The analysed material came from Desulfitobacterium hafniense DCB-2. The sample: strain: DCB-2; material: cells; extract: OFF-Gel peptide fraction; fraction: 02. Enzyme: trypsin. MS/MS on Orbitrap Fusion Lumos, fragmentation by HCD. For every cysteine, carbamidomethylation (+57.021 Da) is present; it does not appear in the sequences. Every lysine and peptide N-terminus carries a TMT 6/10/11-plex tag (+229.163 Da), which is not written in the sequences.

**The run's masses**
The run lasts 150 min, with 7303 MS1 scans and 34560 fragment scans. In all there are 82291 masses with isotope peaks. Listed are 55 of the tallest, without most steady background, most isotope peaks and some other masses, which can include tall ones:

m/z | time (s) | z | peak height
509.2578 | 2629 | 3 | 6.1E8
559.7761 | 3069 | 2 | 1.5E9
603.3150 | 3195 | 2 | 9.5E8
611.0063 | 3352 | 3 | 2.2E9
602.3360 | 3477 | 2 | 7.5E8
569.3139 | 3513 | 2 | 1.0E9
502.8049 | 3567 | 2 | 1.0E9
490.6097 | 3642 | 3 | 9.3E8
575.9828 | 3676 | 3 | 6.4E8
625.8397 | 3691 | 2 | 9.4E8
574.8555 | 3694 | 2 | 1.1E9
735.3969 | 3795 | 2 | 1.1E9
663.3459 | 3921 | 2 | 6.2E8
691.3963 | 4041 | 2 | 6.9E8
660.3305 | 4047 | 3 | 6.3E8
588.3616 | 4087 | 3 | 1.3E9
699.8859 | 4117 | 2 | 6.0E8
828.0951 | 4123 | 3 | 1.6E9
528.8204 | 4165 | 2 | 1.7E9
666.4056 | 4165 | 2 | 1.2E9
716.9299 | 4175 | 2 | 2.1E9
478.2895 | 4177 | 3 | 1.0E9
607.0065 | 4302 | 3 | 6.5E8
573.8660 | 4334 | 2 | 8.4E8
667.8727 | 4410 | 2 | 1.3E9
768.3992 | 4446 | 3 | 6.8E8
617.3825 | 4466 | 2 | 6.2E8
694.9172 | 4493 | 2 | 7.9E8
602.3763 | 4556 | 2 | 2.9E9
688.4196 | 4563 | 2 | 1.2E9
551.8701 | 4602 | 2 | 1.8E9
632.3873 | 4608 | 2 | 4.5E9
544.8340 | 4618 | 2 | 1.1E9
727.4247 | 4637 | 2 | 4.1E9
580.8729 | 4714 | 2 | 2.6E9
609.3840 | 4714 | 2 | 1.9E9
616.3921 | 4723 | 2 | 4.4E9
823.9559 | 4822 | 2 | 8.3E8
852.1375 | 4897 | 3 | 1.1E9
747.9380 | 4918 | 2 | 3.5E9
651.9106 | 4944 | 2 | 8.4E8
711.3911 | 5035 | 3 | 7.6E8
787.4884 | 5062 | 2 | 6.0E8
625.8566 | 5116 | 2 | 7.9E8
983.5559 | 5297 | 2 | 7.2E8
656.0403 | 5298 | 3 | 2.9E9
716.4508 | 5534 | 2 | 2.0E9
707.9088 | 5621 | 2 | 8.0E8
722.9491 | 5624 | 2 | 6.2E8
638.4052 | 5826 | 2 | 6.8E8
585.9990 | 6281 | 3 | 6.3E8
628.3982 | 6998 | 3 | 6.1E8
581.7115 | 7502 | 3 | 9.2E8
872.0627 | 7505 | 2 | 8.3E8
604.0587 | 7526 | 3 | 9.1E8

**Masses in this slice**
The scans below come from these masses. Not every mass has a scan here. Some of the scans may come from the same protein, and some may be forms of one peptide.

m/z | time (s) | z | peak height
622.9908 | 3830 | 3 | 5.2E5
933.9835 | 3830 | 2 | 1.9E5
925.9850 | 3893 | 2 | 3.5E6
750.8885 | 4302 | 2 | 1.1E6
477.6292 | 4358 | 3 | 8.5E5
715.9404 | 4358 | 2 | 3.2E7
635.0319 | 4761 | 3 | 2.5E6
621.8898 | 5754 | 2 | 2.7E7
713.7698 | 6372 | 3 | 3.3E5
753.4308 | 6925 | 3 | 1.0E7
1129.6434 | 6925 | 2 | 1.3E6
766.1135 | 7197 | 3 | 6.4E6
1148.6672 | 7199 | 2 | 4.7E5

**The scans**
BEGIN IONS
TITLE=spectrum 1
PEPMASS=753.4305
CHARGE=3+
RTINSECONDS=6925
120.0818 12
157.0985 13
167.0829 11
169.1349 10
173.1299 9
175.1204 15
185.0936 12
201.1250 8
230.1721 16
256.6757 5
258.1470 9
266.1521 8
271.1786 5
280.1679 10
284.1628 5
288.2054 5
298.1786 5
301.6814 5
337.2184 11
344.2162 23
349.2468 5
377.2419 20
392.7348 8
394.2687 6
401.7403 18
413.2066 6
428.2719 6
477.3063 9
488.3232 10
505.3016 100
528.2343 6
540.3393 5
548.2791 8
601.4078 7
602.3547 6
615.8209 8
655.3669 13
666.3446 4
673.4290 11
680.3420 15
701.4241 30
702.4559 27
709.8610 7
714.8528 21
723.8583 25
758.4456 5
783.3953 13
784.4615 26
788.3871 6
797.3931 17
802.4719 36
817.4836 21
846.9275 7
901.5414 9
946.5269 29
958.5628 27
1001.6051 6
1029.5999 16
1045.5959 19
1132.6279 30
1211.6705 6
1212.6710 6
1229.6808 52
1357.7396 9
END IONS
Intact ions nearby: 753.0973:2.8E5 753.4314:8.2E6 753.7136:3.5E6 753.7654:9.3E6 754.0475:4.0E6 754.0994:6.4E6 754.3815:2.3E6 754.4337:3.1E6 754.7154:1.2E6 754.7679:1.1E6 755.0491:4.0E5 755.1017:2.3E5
Assignments:
175.12 y1 +R
288.21 y2 +L
488.32 y4 +SI
601.41 y5 +I
702.46 y6 +T
817.48 y7 +D
946.53 y8 +E
1045.60 y9 +V
1132.63 y10 +S
1229.68 y11 +P
1357.74 y13 +GA
377.24 b1 +F
505.30 b2 +Q
602.35 b3 +P
701.42 b4 +V
802.47 b5 +T
901.54 b6 +V
958.56 b7 +G
1029.60 b8 +A
271.18 y2-NH3
1211.67 y11-H2O
784.46 b5-H2O
349.25 a1
477.31 a2
673.43 a4
1001.61 a8
157.10 int VG
167.08 int PS-H2O
173.13 int VT-CO
185.09 int PS
201.13 int VT
258.15 int TVG
266.15 int PSV-H2O
280.17 int PVT-H2O
284.16 int PSV
298.18 int PVT
413.21 int PSVE
528.23 int PSVED
120.08 imm. F
230.17 tag ion
1212.67 y11-H2O M+1
Peptide: FQPVTVGAPSVEDTISILR
Reliability: high
Other candidates: n/a

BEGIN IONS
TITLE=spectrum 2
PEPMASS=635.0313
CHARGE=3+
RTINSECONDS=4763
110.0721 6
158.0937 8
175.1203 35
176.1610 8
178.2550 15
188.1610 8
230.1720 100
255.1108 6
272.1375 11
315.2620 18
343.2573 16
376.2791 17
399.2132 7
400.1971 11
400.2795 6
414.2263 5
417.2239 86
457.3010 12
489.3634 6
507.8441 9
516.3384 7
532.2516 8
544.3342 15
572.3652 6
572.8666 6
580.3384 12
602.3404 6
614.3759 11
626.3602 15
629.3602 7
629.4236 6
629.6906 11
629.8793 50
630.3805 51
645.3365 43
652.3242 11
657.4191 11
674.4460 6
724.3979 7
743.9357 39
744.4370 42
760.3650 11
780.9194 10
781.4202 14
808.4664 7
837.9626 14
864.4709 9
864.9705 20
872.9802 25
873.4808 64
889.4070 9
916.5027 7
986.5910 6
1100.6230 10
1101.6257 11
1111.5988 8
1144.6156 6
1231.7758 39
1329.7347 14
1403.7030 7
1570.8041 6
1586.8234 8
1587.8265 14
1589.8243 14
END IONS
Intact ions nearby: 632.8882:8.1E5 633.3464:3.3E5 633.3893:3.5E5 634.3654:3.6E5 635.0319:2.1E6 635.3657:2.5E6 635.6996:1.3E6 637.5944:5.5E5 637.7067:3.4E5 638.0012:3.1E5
Assignments:
175.12 y1 +R
417.22 y3 +QN
532.25 y4 +D
645.34 y5 +I
760.37 y6 +D
889.41 y7 +E
780.92 y11++
343.26 b1 +I
457.30 b2 +N
544.33 b3 +S
657.42 b4 +L
507.84 b5++ +K
572.37 b6++ +E
629.88 b7++ +D
743.94 b9++ +ID
158.09 y1-NH3
272.14 y2-NH3
399.21 y3-H2O
400.20 y3-NH3
315.26 a1
516.34 a3
629.42 a4
629.36 prec-NH3+++
602.34 int KED
230.17 tag ion
572.87 b6++ M+1
629.69 prec-NH3+++ M+1
630.38 b7++ M+1
744.44 b9++ M+1
781.42 y11++ M+1
Peptide: INSLKEDIDQNR
Reliability: high
Other candidates: n/a

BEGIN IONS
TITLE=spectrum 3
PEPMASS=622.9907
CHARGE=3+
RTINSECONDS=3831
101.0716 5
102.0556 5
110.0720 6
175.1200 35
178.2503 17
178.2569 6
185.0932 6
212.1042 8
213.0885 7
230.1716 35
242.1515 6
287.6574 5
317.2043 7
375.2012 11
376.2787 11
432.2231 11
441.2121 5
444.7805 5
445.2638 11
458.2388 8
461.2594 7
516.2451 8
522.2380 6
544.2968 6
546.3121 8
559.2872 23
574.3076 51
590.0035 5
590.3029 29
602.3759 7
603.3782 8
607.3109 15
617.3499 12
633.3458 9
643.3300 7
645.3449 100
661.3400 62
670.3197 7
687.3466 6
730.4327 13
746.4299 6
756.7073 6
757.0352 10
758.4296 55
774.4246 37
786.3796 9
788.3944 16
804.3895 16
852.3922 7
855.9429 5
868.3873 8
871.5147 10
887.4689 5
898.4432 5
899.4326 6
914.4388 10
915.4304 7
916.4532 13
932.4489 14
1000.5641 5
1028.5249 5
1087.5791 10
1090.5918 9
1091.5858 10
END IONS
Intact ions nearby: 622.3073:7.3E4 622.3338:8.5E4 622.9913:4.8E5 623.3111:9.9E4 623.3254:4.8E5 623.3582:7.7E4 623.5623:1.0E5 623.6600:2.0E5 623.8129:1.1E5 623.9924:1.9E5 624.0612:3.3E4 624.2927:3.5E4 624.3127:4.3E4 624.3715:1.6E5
Assignments:
175.12 y1 +R
375.20 y3 +AE
868.39 y7
317.20 b1 +S
445.26 b2 +Q
574.31 b3 +E
645.34 b4 +A
758.43 b5 +I
871.51 b6 +I
546.31 a3
617.35 a4
730.43 a5
101.07 imm. Q
102.06 imm. E
230.17 tag ion
Peptide: SQEAIIQTQTM(diox)AER
Reliability: fairly high
Other candidates: n/a

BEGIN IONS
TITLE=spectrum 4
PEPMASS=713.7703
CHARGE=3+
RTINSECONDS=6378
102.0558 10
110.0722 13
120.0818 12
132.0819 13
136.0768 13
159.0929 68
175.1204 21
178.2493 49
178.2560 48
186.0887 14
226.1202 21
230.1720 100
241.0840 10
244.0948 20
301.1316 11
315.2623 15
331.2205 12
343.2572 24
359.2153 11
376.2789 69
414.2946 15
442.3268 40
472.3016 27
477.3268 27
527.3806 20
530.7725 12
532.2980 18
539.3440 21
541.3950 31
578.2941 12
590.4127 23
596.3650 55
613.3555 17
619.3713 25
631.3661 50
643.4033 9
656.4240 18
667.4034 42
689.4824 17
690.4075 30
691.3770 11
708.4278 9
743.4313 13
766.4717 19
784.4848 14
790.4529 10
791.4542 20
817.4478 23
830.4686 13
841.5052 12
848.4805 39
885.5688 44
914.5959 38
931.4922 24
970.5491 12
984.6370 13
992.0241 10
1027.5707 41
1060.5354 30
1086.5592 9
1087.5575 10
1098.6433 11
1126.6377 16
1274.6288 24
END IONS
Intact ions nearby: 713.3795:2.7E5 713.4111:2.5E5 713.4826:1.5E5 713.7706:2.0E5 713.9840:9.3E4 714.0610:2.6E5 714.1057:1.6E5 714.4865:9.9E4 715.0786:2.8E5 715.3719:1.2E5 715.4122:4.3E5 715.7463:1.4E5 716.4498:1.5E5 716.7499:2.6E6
Assignments:
376.28 y1 +K
477.33 y2 +T
590.41 y3 +L
689.48 y4 +V
914.60 y6 +PQ
414.29 b2 +AL
527.38 b3 +L
656.42 b4 +E
784.48 b5 +Q
841.51 b6 +G
970.55 b7 +E
1027.57 b8 +G
1126.64 b9 +V
766.47 b5-H2O
1098.64 a9
244.09 int GEG
102.06 imm. E
230.17 tag ion
Peptide: ALLEQGEGVVPQVLTK
Reliability: high
Other candidates: n/a

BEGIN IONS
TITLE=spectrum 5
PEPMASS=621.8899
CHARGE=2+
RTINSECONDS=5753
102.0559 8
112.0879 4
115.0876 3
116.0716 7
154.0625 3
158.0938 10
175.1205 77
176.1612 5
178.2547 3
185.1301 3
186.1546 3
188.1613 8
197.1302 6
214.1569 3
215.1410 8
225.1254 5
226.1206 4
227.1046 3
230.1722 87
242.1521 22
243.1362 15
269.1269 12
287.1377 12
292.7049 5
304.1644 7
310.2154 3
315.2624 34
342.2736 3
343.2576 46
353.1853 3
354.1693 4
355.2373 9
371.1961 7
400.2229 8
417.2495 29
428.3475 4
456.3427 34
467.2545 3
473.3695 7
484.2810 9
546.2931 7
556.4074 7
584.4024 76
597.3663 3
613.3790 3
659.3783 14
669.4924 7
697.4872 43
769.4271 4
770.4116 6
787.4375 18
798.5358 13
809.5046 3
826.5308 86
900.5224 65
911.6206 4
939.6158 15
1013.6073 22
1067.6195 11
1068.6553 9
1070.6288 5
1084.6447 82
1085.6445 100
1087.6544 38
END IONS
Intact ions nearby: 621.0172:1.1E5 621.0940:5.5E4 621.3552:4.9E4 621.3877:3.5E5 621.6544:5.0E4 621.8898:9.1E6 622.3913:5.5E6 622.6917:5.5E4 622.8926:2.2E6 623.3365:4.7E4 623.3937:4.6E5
Assignments:
175.12 y1 +R
304.16 y2 +E
417.25 y3 +I
546.29 y4 +E
659.38 y5 +L
787.44 y6 +Q
900.52 y7 +L
343.26 b1 +I
456.34 b2 +L
584.40 b3 +Q
697.49 b4 +L
826.53 b5 +E
939.62 b6 +I
1068.66 b7 +E
158.09 y1-NH3
287.14 y2-NH3
400.22 y3-NH3
769.43 y6-H2O
770.41 y6-NH3
809.50 b5-NH3
315.26 a1
428.35 a2
556.41 a3
669.49 a4
798.54 a5
911.62 a6
613.38 prec-NH3++
214.16 int LQ-CO
215.14 int LE-CO
225.13 int LE-H2O
242.15 int LQ
243.14 int LE
353.19 int QLE-H2O
355.24 int LQL
371.20 int QLE
484.28 int LQLE
102.06 imm. E
112.09 imm. R-NH3
230.17 tag ion
Peptide: ILQLEIER
Reliability: high
Other candidates: n/a

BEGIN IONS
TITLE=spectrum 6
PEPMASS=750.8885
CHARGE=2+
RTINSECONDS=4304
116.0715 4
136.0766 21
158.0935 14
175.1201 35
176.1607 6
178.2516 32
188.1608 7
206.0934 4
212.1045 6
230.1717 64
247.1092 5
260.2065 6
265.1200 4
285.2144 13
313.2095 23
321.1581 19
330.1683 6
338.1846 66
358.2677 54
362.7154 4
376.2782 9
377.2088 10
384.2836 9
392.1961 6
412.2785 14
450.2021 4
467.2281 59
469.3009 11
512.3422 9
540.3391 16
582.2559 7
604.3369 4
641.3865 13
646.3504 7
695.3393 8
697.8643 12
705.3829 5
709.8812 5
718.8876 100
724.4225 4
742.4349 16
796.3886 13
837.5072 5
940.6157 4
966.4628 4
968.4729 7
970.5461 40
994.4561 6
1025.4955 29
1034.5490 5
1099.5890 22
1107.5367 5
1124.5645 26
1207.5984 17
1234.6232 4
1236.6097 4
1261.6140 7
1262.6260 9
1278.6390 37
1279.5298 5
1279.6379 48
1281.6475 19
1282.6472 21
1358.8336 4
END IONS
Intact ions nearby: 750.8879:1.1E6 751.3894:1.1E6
Assignments:
175.12 y1 +R
338.18 y2 +Y
467.23 y3 +E
582.26 y4 +D
695.34 y5 +L
796.39 y6 +T
968.47 y8 +AT
1025.50 y9 +G
1124.56 y10 +V
377.21 b1 +M(ox)
604.34 b4 +VGA
705.38 b5 +T
1034.55 b8 +TLD
158.09 y1-NH3
321.16 y2-NH3
450.20 y3-NH3
1107.54 y10-NH3
412.28 b2-CH4SO
469.30 b3-CH4SO
540.34 b4-CH4SO
641.39 b5-CH4SO
742.43 b6-CH4SO
970.55 b8-CH4SO
1099.59 b9-CH4SO
718.89 prec-CH4SO++
330.17 int TLD
136.08 imm. Y
230.17 tag ion
Peptide: M(ox)VGATTLDEYR
Reliability: high
Other candidates: n/a

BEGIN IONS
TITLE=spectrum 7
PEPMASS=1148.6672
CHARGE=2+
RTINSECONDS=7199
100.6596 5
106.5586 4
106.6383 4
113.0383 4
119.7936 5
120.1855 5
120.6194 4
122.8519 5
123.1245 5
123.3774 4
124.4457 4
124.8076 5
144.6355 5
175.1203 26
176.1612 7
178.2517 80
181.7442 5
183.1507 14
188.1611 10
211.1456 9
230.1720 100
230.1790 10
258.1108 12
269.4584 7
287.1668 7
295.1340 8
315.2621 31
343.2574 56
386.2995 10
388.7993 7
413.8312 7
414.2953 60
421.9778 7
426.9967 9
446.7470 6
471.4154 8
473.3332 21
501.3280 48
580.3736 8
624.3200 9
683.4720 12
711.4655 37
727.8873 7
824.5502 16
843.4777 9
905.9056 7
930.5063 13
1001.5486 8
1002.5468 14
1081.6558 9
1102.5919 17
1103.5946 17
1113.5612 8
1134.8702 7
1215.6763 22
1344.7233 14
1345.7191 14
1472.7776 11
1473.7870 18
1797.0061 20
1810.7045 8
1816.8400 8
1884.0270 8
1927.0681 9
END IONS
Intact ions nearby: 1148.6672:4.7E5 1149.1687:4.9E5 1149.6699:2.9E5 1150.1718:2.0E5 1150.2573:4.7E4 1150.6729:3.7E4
Assignments:
175.12 y1 +R
843.48 y8
930.51 y9 +S
1001.55 y10 +A
1102.59 y11 +T
1215.68 y12 +L
1344.72 y13 +E
1472.78 y14 +Q
343.26 b1 +I
414.30 b2 +A
501.33 b3 +S
711.47 b5 +PL
824.55 b6 +I
1081.66 b8 +QE
727.89 y14-H2O++
580.37 b4-H2O
315.26 a1
386.30 a2
473.33 a3
683.47 a5
183.15 int PL-CO
211.15 int PL
258.11 int QE
230.17 tag ion
1103.59 y11 M+1
1345.72 y13 M+1
1473.79 y14 M+1
Peptide: IASPLIQELTASGAAQEVLR
Reliability: high
Other candidates: n/a

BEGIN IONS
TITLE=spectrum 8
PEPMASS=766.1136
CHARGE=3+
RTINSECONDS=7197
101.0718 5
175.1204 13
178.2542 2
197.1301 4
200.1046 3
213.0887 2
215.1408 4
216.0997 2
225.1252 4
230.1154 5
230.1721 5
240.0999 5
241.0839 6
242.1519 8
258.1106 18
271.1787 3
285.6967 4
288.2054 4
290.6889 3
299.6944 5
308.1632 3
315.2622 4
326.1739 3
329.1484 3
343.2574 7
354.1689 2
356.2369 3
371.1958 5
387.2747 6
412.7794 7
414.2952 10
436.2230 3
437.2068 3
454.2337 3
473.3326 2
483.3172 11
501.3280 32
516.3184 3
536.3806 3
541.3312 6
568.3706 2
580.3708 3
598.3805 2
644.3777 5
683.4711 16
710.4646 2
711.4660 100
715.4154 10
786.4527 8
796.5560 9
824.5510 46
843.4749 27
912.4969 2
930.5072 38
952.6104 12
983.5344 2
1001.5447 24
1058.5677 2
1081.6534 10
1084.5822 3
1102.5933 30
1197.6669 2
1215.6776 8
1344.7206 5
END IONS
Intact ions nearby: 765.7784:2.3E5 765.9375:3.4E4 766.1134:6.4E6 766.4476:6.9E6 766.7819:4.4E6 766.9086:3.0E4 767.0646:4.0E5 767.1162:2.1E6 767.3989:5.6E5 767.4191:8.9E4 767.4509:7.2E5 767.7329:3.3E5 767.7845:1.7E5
The same neutral mass as scan 7, at another charge and at about the same time. The peaks in common include that scan's b8, y1, y8, y9, y10, y11, y12 and y13.
Assignments:
175.12 y1 +R
288.21 y2 +L
387.27 y3 +V
516.32 y4 +E
644.38 y5 +Q
715.42 y6 +A
786.45 y7 +A
843.47 y8 +G
930.51 y9 +S
1001.54 y10 +A
1102.59 y11 +T
1215.68 y12 +L
1344.72 y13 +E
343.26 b1 +I
414.30 b2 +A
501.33 b3 +S
598.38 b4 +P
711.47 b5 +L
824.55 b6 +I
952.61 b7 +Q
1081.65 b8 +E
271.18 y2-NH3
912.50 y9-H2O
983.53 y10-H2O
1084.58 y11-H2O
1197.67 y12-H2O
483.32 b3-H2O
580.37 b4-H2O
315.26 a1
473.33 a3
683.47 a5
796.56 a6
197.13 int LT-H2O
200.10 int AQ
215.14 int LT
216.10 int ASG
230.12 int QE-CO
240.10 int QE-H2O
242.15 int IQ
258.11 int QE
329.15 int AQE
371.20 int IQE
101.07 imm. Q
230.17 tag ion
Peptide: IASPLIQELTASGAAQEVLR
Reliability: high
Other candidates: n/a

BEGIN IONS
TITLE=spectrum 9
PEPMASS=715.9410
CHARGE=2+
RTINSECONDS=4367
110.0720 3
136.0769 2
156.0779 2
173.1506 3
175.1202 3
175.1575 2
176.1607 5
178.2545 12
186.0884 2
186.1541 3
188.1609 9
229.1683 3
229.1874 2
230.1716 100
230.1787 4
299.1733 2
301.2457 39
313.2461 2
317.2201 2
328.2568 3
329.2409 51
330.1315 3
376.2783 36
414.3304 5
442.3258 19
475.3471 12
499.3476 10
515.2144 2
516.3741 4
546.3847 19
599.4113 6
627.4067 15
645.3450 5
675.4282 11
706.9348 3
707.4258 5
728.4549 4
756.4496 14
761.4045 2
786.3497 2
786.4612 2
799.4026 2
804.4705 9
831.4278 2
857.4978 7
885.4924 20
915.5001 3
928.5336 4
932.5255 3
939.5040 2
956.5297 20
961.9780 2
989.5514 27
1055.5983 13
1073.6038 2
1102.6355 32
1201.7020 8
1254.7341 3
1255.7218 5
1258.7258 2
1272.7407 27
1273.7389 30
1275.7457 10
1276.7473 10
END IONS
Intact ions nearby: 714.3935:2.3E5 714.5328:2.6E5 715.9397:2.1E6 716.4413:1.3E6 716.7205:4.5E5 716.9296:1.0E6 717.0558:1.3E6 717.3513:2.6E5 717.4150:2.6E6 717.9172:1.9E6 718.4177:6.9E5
Assignments:
376.28 y1 +K
475.35 y2 +V
546.38 y3 +A
675.43 y4 +E
804.47 y5 +E
932.53 y6 +Q
989.55 y7 +G
1102.64 y8 +I
329.24 b1 +V
442.33 b2 +I
499.35 b3 +G
627.41 b4 +Q
756.45 b5 +E
885.49 b6 +E
956.53 b7 +A
1055.60 b8 +V
786.46 y5-H2O
915.50 y6-NH3
939.50 b7-NH3
301.25 a1
414.33 a2
599.41 a4
728.45 a5
857.50 a6
928.53 a7
706.93 prec-H2O++
707.43 prec-NH3++
186.09 int GQ
299.17 int IGQ
330.13 int EEA
230.17 tag ion
Peptide: VIGQEEAVK
Reliability: high
Other candidates: n/a

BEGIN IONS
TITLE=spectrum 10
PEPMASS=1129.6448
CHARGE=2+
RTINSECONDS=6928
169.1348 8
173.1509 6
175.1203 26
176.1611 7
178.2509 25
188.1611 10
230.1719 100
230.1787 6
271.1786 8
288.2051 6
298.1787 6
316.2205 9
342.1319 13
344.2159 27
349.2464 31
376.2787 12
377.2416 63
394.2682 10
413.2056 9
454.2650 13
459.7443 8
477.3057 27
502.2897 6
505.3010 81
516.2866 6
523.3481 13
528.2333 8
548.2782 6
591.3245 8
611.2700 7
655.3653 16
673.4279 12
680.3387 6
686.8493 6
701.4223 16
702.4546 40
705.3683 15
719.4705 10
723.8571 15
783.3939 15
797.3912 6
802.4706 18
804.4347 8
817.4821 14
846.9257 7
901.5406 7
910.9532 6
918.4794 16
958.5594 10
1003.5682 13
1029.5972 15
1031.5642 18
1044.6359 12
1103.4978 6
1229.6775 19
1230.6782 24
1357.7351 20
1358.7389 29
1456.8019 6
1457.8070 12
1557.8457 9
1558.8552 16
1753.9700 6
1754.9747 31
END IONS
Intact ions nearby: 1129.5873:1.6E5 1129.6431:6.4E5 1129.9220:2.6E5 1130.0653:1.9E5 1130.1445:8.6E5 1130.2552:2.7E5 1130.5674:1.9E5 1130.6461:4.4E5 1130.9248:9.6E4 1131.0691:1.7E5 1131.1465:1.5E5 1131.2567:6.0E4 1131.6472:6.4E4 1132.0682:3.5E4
Same neutral mass as scan 1, at another charge and at about the same time. Recurring here: scan 1's b7, b8, y1, y2, y6, y7, y11 and y13.
Assignments:
175.12 y1 +R
288.21 y2 +L
702.45 y6
817.48 y7 +D
1229.68 y11
1357.74 y13 +GA
1456.80 y14 +V
1557.85 y15 +T
1753.97 y17 +PV
377.24 b1 +F
505.30 b2 +Q
701.42 b4 +PV
802.47 b5 +T
901.54 b6 +V
958.56 b7 +G
1029.60 b8 +A
271.18 y2-NH3
349.25 a1
477.31 a2
673.43 a4
298.18 int PVT
413.21 int PSVE
528.23 int PSVED
230.17 tag ion
1230.68 y11 M+1
1358.74 y13 M+1
1558.86 y15 M+1
Peptide: FQPVTVGAPSVEDTISILR
Reliability: high
Other candidates: n/a
Likely interfering peptide: SHHNVGGLPEDM(ox)QFELIEPLDM(ox)LFK, 3+, precursor 1129.59. Ions: y1 376.28, b2 454.27, y2 523.35, b3 591.32, b4 705.37, b5 804.43, b7 918.48, b8 1031.56

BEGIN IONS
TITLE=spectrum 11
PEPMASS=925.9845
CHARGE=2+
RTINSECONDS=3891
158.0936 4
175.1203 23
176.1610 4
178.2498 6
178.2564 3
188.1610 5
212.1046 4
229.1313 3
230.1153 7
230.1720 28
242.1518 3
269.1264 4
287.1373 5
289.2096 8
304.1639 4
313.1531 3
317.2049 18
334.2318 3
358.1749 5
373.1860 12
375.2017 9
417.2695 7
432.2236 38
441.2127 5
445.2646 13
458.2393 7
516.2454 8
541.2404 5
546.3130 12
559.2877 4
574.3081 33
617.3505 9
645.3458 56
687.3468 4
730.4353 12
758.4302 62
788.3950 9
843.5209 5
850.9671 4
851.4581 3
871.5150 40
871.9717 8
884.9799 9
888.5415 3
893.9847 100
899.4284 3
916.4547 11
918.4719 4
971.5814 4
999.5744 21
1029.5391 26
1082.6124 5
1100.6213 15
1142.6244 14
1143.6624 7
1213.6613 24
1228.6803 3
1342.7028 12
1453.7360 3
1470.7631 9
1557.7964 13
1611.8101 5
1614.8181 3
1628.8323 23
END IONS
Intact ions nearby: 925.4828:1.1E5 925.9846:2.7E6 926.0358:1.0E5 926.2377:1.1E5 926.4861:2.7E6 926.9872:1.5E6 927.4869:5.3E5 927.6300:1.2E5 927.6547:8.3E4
Compared with scan 3, this peptide measures about 16.00 Da lighter. Recurring here: that scan's b1, b2, b3, b4, b5, b6, y1 and y3.
Assignments:
175.12 y1 +R
304.16 y2 +E
375.20 y3 +A
317.20 b1 +S
445.26 b2 +Q
574.31 b3 +E
645.35 b4 +A
758.43 b5 +I
871.52 b6 +I
999.57 b7 +Q
1100.62 b8 +T
1228.68 b9 +Q
158.09 y1-NH3
287.14 y2-NH3
358.17 y3-NH3
458.24 y4-CH4SO
559.29 y5-CH4SO
687.35 y6-CH4SO
788.40 y7-CH4SO
916.45 y8-CH4SO
1029.54 y9-CH4SO
1142.62 y10-CH4SO
1213.66 y11-CH4SO
1342.70 y12-CH4SO
1470.76 y13-CH4SO
1082.61 b8-H2O
289.21 a1
417.27 a2
546.31 a3
617.35 a4
730.44 a5
843.52 a6
971.58 a7
893.98 prec-CH4SO++
212.10 int QT-H2O
230.12 int QT
242.15 int IQ
230.17 tag ion
Peptide: SQEAIIQTQTM(ox)AER
Reliability: high
Other candidates: n/a

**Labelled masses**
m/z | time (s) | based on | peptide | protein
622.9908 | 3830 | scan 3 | SQEAIIQTQTM(diox)AER | clpB
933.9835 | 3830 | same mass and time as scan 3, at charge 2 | SQEAIIQTQTM(diox)AER | clpB
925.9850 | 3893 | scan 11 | SQEAIIQTQTM(ox)AER | clpB
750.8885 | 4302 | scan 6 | M(ox)VGATTLDEYR | clpB
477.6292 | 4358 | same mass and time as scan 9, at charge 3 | VIGQEEAVK | clpB
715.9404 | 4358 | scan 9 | VIGQEEAVK | clpB
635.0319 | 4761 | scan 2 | INSLKEDIDQNR | clpB
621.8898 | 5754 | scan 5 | ILQLEIER | clpB
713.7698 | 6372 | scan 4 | ALLEQGEGVVPQVLTK | clpB
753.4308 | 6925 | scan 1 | FQPVTVGAPSVEDTISILR | clpB
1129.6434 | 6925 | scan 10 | FQPVTVGAPSVEDTISILR | clpB
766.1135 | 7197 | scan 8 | IASPLIQELTASGAAQEVLR | clpB
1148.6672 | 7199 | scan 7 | IASPLIQELTASGAAQEVLR | clpB

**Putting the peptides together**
- Scans 1, 2, 3, 4, 5, 6, 7, 8, 9, 10 and 11: 8 peptides of Chaperone protein ClpB (clpB, B8FXB9). These scans cover residues 12-25, 39-54, 312-322, 335-353, 421-428, 474-485, 573-581 and 723-742 of its 864 residues.